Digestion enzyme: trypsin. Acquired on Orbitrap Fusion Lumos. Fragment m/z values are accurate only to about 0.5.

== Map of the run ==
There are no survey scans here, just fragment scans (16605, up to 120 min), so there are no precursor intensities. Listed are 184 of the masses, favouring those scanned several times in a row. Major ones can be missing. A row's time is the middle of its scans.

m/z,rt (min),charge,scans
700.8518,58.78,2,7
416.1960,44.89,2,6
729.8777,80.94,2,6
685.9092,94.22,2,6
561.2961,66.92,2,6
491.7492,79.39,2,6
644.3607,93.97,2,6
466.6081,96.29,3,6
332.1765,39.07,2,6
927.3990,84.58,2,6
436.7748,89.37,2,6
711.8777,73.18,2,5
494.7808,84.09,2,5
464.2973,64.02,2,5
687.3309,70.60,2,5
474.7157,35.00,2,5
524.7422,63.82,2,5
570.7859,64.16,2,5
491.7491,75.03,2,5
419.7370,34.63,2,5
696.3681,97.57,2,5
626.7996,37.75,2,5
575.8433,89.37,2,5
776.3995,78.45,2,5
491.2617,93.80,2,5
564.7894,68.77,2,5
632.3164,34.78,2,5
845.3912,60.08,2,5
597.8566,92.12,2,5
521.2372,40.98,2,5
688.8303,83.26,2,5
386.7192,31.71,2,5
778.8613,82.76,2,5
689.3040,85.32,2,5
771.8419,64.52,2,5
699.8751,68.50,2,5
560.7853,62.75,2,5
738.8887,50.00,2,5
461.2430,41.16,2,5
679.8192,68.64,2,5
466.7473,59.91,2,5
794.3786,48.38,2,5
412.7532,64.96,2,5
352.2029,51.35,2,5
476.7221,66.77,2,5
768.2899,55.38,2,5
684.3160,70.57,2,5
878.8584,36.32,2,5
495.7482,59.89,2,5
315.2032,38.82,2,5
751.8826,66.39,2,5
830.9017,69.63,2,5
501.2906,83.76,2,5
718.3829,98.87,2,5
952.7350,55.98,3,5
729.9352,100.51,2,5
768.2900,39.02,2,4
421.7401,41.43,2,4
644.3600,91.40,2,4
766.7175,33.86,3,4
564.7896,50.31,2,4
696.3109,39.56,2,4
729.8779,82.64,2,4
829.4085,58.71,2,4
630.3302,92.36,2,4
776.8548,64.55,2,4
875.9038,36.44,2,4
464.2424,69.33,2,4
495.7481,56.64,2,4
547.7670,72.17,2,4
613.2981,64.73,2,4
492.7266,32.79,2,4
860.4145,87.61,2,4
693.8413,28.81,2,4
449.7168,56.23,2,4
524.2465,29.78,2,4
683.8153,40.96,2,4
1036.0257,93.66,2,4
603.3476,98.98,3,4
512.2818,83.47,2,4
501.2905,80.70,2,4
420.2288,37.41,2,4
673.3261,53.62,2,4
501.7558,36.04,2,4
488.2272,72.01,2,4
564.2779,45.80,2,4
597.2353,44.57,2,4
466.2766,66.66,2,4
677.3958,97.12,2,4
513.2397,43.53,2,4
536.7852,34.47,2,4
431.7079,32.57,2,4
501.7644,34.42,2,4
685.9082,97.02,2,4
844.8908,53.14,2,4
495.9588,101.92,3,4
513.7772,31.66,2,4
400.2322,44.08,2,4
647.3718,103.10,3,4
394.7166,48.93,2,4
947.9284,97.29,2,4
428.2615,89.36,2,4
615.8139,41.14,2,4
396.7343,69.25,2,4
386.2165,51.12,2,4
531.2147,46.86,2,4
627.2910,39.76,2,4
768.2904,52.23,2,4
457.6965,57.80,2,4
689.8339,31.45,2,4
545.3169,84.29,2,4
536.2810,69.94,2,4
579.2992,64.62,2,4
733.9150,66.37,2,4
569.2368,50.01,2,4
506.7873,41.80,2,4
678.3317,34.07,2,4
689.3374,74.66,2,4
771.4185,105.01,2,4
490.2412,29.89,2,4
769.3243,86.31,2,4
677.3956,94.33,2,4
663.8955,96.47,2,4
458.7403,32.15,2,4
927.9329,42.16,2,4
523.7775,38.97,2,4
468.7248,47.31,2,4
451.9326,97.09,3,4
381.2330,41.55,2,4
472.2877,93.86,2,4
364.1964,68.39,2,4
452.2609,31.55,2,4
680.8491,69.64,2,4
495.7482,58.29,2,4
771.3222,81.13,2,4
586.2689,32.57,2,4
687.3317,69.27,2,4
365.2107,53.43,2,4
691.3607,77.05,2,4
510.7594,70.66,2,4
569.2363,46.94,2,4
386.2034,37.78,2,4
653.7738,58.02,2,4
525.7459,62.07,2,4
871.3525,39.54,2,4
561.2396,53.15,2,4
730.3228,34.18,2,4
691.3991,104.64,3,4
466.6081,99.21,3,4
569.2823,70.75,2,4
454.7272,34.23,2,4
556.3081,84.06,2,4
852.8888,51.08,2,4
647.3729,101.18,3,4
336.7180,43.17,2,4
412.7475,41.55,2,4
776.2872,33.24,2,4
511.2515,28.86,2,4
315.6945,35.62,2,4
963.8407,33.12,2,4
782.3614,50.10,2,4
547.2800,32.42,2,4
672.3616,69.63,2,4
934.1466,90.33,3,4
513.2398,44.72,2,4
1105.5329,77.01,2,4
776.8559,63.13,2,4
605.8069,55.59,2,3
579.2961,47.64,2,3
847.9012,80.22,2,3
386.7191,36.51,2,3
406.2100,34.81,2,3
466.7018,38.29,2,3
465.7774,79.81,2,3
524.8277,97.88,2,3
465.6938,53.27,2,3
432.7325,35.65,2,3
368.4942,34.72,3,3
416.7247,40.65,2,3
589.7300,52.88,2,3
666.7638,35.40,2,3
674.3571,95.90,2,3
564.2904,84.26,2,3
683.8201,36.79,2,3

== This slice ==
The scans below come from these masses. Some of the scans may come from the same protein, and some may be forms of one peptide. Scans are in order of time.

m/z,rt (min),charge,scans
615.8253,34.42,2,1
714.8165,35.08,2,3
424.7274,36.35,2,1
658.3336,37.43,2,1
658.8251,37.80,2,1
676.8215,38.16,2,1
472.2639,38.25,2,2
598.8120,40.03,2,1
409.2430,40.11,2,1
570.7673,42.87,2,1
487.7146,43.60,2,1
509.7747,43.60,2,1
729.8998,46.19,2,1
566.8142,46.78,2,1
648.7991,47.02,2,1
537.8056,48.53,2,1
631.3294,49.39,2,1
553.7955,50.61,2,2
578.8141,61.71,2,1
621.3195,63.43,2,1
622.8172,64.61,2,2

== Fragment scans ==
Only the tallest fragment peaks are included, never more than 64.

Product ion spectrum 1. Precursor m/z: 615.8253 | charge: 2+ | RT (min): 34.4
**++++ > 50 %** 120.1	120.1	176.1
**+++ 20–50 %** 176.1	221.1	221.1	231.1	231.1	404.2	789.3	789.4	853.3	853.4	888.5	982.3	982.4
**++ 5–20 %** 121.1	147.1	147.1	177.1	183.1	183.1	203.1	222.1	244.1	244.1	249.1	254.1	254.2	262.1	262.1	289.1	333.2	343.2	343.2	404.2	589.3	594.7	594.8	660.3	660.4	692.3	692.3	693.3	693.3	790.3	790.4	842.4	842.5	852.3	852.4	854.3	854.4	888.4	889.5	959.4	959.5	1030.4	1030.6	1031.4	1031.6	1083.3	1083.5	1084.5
Matched peaks: 262.1: y2; 589.3: y5; 660.4: y6; 789.4: y7; 888.5: y8; 959.5: y9; 1030.6: y10; 343.2: b4; 183.1: b2-H2O; 254.2: b3-H2O; 244.1: a3 or y2-H2O; 790.3: y7 isotope; 889.5: y8 isotope; 1031.4: y10 isotope
Peptide matches:
#1 VTAAVEAVNNSR, good

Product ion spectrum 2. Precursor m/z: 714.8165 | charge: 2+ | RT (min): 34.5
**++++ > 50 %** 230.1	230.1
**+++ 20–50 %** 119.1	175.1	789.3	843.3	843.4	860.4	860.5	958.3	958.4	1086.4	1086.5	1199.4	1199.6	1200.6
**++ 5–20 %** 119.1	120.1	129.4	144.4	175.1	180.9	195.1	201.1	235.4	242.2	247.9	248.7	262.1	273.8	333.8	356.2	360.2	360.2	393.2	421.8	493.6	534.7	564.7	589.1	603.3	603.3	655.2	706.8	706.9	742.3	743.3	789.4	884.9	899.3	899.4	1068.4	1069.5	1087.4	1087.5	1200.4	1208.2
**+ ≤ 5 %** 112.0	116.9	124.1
Matched peaks: 175.1: y1; 655.2: y5; 742.3: y6; 843.4: y7; 958.3: y8; 1086.5: y9; 1199.6: y10; 230.1: b2; 1068.4: y9-H2O; 743.3: y6 isotope; 1087.4: y9 isotope; 1200.4: y10 isotope
Peptide matches:
#1 TQIQDTSSDYDR, firm

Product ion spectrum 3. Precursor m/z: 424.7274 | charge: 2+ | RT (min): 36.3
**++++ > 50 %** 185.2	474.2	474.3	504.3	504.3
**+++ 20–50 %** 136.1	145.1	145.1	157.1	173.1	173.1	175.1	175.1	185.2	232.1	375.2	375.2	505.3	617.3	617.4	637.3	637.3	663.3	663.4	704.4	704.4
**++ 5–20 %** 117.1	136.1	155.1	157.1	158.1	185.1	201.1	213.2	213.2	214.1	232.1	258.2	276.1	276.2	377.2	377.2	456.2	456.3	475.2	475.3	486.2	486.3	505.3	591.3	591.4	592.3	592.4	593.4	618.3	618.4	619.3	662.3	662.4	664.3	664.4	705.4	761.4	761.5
Matched peaks: 175.1: y1; 375.2: y3; 504.3: y4; 617.4: y5; 704.4: y6; 761.5: y7; 145.1: b2; 232.1: b3; 474.3: b5; 157.1: y1-H2O; 486.3: y4-H2O; 456.3: b5-H2O; 117.1: a2; 475.2: b5 isotope; 505.3: y4 isotope; 618.3: y5 isotope; 705.4: y6 isotope
Peptide matches:
#1 SGSLESIR, firm

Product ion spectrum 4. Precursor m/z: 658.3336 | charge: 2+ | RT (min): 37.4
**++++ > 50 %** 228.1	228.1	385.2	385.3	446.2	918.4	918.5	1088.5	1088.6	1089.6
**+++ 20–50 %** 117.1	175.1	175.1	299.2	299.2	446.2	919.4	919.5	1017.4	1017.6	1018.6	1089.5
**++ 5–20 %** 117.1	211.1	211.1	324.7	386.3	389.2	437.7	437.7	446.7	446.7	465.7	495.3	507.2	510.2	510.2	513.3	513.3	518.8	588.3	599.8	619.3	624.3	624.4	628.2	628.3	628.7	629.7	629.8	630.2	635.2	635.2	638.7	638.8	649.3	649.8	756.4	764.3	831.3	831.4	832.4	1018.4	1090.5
Matched peaks: 175.1: y1; 588.3: y5; 831.4: y7; 918.5: y8; 1017.6: y9; 1088.6: y10; 228.1: b2; 299.2: b3; 599.8: y11-H2O²⁺; 211.1: b2-NH3; 649.3: parent-H2O²⁺; 832.4: y7 isotope; 919.4: y8 isotope; 1018.4: y9 isotope; 1089.5: y10 isotope
Peptide matches:
#1 VQAVSNELNGER, firm

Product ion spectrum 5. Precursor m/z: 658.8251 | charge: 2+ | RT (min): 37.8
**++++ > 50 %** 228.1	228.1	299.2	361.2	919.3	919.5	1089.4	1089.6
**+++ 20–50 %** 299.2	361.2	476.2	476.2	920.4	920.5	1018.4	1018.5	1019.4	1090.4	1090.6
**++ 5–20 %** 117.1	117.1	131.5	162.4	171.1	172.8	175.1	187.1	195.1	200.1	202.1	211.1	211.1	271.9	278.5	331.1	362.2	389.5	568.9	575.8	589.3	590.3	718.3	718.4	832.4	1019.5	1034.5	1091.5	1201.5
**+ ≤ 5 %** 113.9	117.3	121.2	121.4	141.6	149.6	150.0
Against scan 4, this peptide measures about 0.98 Da heavier. Shared peaks include that scan's b2, b3 and y1.
Matched peaks: 175.1: y1; 361.2: y3; 476.2: y4; 589.3: y5; 718.4: y6; 832.4: y7; 919.5: y8; 1018.5: y9; 1089.6: y10; 228.1: b2; 299.2: b3; 211.1: b2-NH3; 200.1: a2; 362.2: y3 isotope; 920.4: y8 isotope; 1019.4: y9 isotope; 1090.4: y10 isotope
Peptide matches:
#1 VQAVSNELN[Deamidated]GER, firm

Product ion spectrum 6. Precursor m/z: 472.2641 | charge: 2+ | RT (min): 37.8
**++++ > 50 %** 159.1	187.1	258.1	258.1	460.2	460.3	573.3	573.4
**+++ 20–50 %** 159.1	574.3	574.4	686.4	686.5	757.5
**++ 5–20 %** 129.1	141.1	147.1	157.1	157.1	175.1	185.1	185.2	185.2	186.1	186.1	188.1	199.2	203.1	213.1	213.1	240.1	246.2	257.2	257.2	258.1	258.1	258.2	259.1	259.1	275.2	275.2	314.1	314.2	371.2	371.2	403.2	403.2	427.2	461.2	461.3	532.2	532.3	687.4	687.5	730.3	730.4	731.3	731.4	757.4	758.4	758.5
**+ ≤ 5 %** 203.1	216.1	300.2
Matched peaks: 147.1: y1; 275.2: y2; 403.2: y4; 460.3: y5; 573.4: y6; 686.5: y7; 757.5: y8; 187.1: b2; 258.1: b3; 371.2: b4; 129.1: y1-H2O; 257.2: y2-H2O; 240.1: b3-H2O; 159.1: a2; 461.2: y5 isotope; 574.3: y6 isotope; 687.4: y7 isotope; 758.4: y8 isotope
Peptide matches:
#1 DAALIGGAQK, firm

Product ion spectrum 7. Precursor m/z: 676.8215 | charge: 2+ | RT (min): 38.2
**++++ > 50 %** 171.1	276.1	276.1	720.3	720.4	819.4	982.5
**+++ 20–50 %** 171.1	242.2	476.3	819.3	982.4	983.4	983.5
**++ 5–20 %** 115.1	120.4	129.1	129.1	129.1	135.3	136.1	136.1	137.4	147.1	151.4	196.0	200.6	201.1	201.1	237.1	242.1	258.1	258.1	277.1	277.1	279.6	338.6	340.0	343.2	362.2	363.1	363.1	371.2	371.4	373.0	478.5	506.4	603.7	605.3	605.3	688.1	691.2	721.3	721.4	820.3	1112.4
Matched peaks: 147.1: y1; 362.2: y3; 476.3: y4; 605.3: y5; 720.4: y6; 819.4: y7; 982.5: y8; 171.1: b2; 242.2: b3; 371.2: b4; 129.1: y1-H2O; 258.1: y2-NH3; 343.2: a4; 136.1: imm. Y; 721.3: y6 isotope; 820.3: y7 isotope; 983.4: y8 isotope
Peptide matches:
#1 LGAEYVDENSQK, firm

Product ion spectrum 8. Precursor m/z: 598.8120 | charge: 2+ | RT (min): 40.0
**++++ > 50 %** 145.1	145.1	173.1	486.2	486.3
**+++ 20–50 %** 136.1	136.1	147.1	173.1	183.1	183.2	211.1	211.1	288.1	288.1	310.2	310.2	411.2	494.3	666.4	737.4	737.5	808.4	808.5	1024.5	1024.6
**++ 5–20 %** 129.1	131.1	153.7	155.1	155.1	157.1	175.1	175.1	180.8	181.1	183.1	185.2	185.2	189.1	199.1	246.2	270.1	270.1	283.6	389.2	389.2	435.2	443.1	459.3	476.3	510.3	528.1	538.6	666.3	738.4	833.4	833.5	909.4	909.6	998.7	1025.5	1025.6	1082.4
Matched peaks: 147.1: y1; 310.2: y2; 411.2: y3; 510.3: y4; 666.4: y6; 737.5: y7; 808.5: y8; 909.6: y9; 1024.6: y10; 173.1: b2; 288.1: b3; 389.2: b4; 129.1: y1-H2O; 155.1: b2-H2O; 270.1: b3-H2O; 145.1: a2; 136.1: imm. Y; 738.4: y7 isotope; 1025.5: y10 isotope
Peptide matches:
#1 TADTAAGVVTYK, firm

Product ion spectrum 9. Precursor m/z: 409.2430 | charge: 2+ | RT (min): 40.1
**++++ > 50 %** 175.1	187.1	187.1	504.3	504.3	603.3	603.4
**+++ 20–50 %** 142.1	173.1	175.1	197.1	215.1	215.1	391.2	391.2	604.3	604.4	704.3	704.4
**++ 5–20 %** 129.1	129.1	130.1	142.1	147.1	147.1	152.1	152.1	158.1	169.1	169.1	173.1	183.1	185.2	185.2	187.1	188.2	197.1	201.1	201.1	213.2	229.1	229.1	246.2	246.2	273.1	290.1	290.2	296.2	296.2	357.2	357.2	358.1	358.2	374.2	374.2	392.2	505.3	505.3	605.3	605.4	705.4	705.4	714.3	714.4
Matched peaks: 175.1: y1; 290.2: y2; 391.2: y3; 504.3: y4; 603.4: y5; 704.4: y6; 215.1: b2; 158.1: y1-NH3; 273.1: y2-NH3; 374.2: y3-NH3; 197.1: b2-H2O; 296.2: b3-H2O; 187.1: a2; 392.2: y3 isotope; 505.3: y4 isotope; 604.3: y5 isotope; 705.4: y6 isotope
Peptide matches:
#1 LTVITDR, good
#2 LTVLTDR, speculative
The I/L forms fit the peaks equally well.

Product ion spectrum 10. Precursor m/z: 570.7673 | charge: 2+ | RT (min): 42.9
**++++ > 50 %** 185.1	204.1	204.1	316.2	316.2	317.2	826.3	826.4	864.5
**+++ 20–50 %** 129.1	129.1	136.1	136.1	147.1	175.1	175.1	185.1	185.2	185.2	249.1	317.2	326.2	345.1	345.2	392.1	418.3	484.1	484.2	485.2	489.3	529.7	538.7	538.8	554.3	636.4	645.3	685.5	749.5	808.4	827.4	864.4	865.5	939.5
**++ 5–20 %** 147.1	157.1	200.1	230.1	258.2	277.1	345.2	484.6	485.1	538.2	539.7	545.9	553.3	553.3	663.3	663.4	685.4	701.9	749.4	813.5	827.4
Matched peaks: 147.1: y1; 204.1: y2; 317.2: y3; 418.3: y4; 489.3: y5; 636.4: y6; 749.5: y7; 864.5: y8; 277.1: b2; 392.1: b3; 129.1: y1-H2O; 249.1: a2; 865.5: y8 isotope
Peptide matches:
#1 M[Oxidation]EDIM[Oxidation]ATLGK, firm

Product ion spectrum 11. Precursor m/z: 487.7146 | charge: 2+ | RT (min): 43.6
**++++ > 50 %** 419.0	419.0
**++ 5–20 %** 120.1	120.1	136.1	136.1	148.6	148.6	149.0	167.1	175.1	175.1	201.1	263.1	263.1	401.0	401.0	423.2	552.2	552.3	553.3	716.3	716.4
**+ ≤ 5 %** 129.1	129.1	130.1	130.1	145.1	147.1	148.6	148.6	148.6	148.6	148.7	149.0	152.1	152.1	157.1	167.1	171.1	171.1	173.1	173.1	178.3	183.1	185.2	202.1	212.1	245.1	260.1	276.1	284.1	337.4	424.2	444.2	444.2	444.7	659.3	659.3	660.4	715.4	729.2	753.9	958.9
Matched peaks: 175.1: y1; 715.4: y5; 173.1: b2; 260.1: b3; 157.1: y1-H2O; 145.1: a2; 120.1: imm. F; 136.1: imm. Y
Peptide matches:
#1 DGSYETFR, good

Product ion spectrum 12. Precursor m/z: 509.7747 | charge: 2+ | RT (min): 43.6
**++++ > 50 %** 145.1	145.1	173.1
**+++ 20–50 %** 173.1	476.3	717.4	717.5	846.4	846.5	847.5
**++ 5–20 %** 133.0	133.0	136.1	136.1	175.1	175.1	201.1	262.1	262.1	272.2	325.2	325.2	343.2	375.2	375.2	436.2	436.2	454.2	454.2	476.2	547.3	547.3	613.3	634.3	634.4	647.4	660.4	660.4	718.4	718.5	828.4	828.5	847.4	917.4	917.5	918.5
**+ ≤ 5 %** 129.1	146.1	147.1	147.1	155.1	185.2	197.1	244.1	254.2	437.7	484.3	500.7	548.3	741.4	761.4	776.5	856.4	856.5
Matched peaks: 147.1: y1; 262.1: y2; 375.2: y3; 476.3: y4; 547.3: y5; 660.4: y6; 717.5: y7; 846.5: y8; 917.4: y9; 173.1: b2; 129.1: y1-H2O; 244.1: y2-H2O; 828.4: y8-H2O; 155.1: b2-H2O; 454.2: b5-H2O; 145.1: a2; 500.7: parent-H2O²⁺; 548.3: y5 isotope; 718.4: y7 isotope; 847.4: y8 isotope
Peptide matches:
#1 TAEGLATLDK, firm

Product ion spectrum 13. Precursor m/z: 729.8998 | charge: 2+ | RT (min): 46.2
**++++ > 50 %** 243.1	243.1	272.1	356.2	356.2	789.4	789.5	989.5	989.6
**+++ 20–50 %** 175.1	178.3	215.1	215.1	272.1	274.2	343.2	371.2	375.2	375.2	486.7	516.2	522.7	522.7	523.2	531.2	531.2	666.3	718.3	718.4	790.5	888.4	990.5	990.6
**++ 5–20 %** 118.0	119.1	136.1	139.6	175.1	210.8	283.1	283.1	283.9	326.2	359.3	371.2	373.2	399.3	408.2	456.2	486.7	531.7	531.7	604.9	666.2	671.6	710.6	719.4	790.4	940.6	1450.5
Matched peaks: 175.1: y1; 274.2: y2; 375.2: y3; 718.4: y7; 789.5: y8; 888.4: y9; 989.6: y10; 272.1: b3; 371.2: b4; 516.2: y5-NH3; 343.2: a4; 719.4: y7 isotope; 790.4: y8 isotope; 990.5: y10 isotope
Peptide matches:
#1 VGDVVTVAGQTGTVR, firm

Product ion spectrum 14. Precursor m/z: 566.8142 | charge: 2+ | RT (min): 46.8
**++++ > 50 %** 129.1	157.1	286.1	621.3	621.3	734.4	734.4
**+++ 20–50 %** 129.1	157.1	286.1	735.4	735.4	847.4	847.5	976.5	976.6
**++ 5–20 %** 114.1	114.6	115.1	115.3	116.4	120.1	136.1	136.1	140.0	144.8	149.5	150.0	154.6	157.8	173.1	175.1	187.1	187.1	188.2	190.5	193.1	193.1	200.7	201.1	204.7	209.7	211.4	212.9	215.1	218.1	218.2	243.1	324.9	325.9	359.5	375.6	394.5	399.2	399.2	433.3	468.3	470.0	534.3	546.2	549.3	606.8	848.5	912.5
Matched peaks: 218.1: y2; 433.3: y5; 534.3: y6; 621.3: y7; 734.4: y8; 847.5: y9; 976.6: y10; 157.1: b2; 286.1: b3; 399.2: b4; 201.1: y2-NH3; 129.1: a2; 735.4: y8 isotope; 848.5: y9 isotope
Peptide matches:
#1 GVELLSTGGTAK, firm

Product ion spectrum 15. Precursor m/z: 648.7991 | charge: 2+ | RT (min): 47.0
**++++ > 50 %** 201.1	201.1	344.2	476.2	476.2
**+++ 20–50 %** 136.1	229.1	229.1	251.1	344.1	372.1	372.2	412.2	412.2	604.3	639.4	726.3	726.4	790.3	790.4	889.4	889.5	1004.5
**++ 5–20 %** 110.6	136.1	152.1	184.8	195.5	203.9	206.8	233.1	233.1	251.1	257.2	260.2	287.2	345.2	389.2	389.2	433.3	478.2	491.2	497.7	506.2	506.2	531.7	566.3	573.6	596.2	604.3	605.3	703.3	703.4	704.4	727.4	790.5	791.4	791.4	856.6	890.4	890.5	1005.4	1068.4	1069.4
Matched peaks: 476.2: y4; 604.3: y5; 703.3: y6; 790.4: y7; 1068.4: y9; 229.1: b2; 344.2: b3; 201.1: a2; 136.1: imm. Y; 605.3: y5 isotope; 1069.4: y9 isotope
Peptide matches:
#1 DLDYSVQPM[Oxidation]GR, firm

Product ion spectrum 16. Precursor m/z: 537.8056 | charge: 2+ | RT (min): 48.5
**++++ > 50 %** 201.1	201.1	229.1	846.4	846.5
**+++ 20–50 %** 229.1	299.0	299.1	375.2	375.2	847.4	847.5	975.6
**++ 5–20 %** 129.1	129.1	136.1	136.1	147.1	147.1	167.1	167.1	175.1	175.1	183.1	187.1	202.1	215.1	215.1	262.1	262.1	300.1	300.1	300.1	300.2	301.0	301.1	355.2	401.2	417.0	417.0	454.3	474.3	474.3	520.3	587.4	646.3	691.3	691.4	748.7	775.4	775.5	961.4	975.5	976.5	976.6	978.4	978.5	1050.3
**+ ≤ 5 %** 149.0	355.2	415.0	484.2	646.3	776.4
Matched peaks: 147.1: y1; 262.1: y2; 375.2: y3; 474.3: y4; 587.4: y5; 775.4: y7; 846.5: y8; 975.6: y9; 229.1: b2; 300.1: b3; 129.1: y1-H2O; 201.1: a2; 847.4: y8 isotope; 976.5: y9 isotope
Peptide matches:
#1 VEASTLVLDK, firm

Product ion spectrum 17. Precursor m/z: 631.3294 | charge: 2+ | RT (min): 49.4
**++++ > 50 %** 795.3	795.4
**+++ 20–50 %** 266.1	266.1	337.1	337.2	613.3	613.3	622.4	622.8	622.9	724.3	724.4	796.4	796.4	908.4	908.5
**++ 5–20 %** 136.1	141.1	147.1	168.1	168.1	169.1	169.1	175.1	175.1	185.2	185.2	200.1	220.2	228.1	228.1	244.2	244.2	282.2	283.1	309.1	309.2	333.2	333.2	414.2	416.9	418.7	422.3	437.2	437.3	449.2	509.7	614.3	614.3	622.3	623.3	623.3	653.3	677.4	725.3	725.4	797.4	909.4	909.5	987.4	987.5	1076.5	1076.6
Matched peaks: 175.1: y1; 437.3: y3; 653.3: y5; 724.3: y6; 795.4: y7; 908.4: y8; 1076.5: y10; 283.1: b3; 168.1: b2-H2O; 266.1: b3-NH3; 337.2: b4-NH3; 449.2: b5-H2O; 622.4: parent-H2O²⁺; 136.1: imm. Y; 796.4: y7 isotope
Peptide matches:
#1 QGPAIAATDYVR, firm

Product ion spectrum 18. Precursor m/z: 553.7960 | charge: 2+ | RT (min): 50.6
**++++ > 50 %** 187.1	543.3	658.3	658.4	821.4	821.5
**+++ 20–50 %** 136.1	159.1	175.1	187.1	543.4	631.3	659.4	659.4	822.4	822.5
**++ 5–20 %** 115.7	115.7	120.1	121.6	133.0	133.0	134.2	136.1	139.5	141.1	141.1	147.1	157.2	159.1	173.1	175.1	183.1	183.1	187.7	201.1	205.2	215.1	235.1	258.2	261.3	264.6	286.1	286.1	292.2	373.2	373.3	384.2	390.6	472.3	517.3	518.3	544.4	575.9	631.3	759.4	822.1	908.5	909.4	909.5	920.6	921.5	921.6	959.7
Matched peaks: 175.1: y1; 373.3: y3; 472.3: y4; 543.3: y5; 658.4: y6; 821.5: y7; 920.6: y8; 187.1: b2; 286.1: b3; 157.2: y1-H2O; 159.1: a2; 258.2: a3; 136.1: imm. Y; 659.4: y6 isotope; 921.5: y8 isotope
Peptide matches:
#1 GEVYDAVVVR, firm

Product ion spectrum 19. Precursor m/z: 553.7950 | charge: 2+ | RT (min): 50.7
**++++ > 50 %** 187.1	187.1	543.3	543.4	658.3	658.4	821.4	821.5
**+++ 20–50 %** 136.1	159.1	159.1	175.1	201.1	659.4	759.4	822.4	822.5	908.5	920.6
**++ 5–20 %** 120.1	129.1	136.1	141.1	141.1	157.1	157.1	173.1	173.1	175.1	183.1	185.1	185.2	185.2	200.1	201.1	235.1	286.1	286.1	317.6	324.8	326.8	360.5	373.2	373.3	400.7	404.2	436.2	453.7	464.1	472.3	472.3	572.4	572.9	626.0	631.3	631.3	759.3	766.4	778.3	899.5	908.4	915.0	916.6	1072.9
Same precursor as scan 18 and at about the same time. Recurring here: that scan's b3, y1, y3, y4, y5, y6, y7 and y8.
Matched peaks: 175.1: y1; 373.3: y3; 472.3: y4; 543.4: y5; 658.4: y6; 821.5: y7; 920.6: y8; 187.1: b2; 286.1: b3; 157.1: y1-H2O; 159.1: a2; 136.1: imm. Y; 659.4: y6 isotope; 822.4: y7 isotope
Peptide matches:
#1 GEVYDAVVVR, firm

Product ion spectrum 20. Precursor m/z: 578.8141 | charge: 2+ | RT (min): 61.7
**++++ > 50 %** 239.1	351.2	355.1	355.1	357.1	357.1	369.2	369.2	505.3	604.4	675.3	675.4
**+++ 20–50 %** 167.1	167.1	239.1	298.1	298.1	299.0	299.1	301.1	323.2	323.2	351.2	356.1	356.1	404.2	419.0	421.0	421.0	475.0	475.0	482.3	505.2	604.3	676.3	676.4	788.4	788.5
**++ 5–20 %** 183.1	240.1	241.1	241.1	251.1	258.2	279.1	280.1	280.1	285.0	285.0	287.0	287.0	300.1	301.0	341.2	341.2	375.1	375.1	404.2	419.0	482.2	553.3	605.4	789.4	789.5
Matched peaks: 404.2: y4; 505.3: y5; 604.4: y6; 675.4: y7; 788.5: y8; 298.1: b3; 369.2: b4; 482.3: b5; 553.3: b6; 258.2: y2-H2O; 351.2: b4-H2O; 183.1: a2; 341.2: a4; 605.4: y6 isotope; 676.3: y7 isotope; 789.4: y8 isotope
Peptide matches:
#1 [Gln->pyro-Glu]-QVSALAVTGAEK, firm

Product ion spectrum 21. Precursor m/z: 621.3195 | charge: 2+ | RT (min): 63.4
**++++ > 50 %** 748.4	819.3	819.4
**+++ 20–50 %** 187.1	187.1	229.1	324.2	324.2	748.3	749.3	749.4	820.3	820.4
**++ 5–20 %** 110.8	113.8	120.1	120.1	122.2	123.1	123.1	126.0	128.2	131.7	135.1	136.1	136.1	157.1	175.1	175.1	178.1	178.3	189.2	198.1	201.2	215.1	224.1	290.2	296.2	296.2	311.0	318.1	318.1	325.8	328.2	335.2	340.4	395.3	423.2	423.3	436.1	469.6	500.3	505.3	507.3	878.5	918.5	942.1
Matched peaks: 175.1: y1; 335.2: y2; 505.3: y4; 748.4: y6; 819.4: y7; 918.5: y8; 324.2: b3; 423.3: b4; 157.1: y1-H2O; 296.2: a3; 395.3: a4; 318.1: y2-NH3 or y5²⁺; 749.3: y6 isotope; 820.3: y7 isotope
Peptide matches:
#1 [Gln->pyro-Glu]-QLVVANEAVC[Carbamidomethyl]R, firm

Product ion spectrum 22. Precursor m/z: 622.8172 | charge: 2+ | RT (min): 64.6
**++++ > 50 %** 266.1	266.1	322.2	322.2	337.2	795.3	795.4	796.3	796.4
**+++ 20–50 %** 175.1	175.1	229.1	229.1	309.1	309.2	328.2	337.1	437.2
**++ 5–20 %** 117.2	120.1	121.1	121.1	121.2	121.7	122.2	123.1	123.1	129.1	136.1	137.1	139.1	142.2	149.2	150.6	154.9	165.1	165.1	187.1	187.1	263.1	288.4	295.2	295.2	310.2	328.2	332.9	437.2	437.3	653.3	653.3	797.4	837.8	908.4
Compared with scan 17, the neutral mass is about 17.02 Da lighter. Recurring here: that scan's y1, y3, y5, y7 and y8. Moved by the same mass: scan 17's b3 to 266.1.
Matched peaks: 175.1: y1; 437.2: y3; 653.3: y5; 795.4: y7; 908.4: y8; 266.1: b3; 337.2: b4; 309.2: a4; 136.1: imm. Y; 796.3: y7 isotope
Peptide matches:
#1 [Gln->pyro-Glu]-QGPAIAATDYVR, firm

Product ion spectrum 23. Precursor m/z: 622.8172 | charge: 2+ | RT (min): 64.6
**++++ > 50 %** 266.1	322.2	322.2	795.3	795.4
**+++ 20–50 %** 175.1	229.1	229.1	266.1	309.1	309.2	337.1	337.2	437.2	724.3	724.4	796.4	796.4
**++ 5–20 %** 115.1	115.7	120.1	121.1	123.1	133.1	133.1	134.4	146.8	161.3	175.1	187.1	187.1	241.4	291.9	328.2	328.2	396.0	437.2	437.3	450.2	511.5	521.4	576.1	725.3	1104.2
Same precursor as scan 22 and at about the same time. The peaks in common include scan 22's b3, b4, y1, y3 and y7.
Matched peaks: 175.1: y1; 437.2: y3; 724.4: y6; 795.4: y7; 266.1: b3; 337.2: b4; 450.2: b5; 521.4: b6; 309.2: a4; 725.3: y6 isotope; 796.4: y7 isotope
Peptide matches:
#1 [Gln->pyro-Glu]-QGPAIAATDYVR, firm

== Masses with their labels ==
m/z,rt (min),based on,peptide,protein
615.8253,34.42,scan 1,VTAAVEAVNNSR,-
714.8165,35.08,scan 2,TQIQDTSSDYDR,-
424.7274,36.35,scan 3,SGSLESIR,-
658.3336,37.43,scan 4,VQAVSNELNGER,-
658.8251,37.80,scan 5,VQAVSNELN[Deamidated]GER,-
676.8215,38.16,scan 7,LGAEYVDENSQK,-
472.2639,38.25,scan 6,DAALIGGAQK,-
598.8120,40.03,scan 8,TADTAAGVVTYK,-
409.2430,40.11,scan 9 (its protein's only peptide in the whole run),LTVITDR,MAN2B1 (rests on one peptide)
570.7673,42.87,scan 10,M[Oxidation]EDIM[Oxidation]ATLGK,-
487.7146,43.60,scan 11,DGSYETFR,-
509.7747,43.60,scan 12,TAEGLATLDK,-
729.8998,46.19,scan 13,VGDVVTVAGQTGTVR,-
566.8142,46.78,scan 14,GVELLSTGGTAK,-
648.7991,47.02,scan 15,DLDYSVQPM[Oxidation]GR,-
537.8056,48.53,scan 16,VEASTLVLDK,-
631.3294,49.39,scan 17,QGPAIAATDYVR,-
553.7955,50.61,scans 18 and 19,GEVYDAVVVR,-
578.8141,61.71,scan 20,[Gln->pyro-Glu]-QVSALAVTGAEK,-
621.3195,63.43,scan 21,[Gln->pyro-Glu]-QLVVANEAVC[Carbamidomethyl]R,-
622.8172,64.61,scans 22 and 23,[Gln->pyro-Glu]-QGPAIAATDYVR,-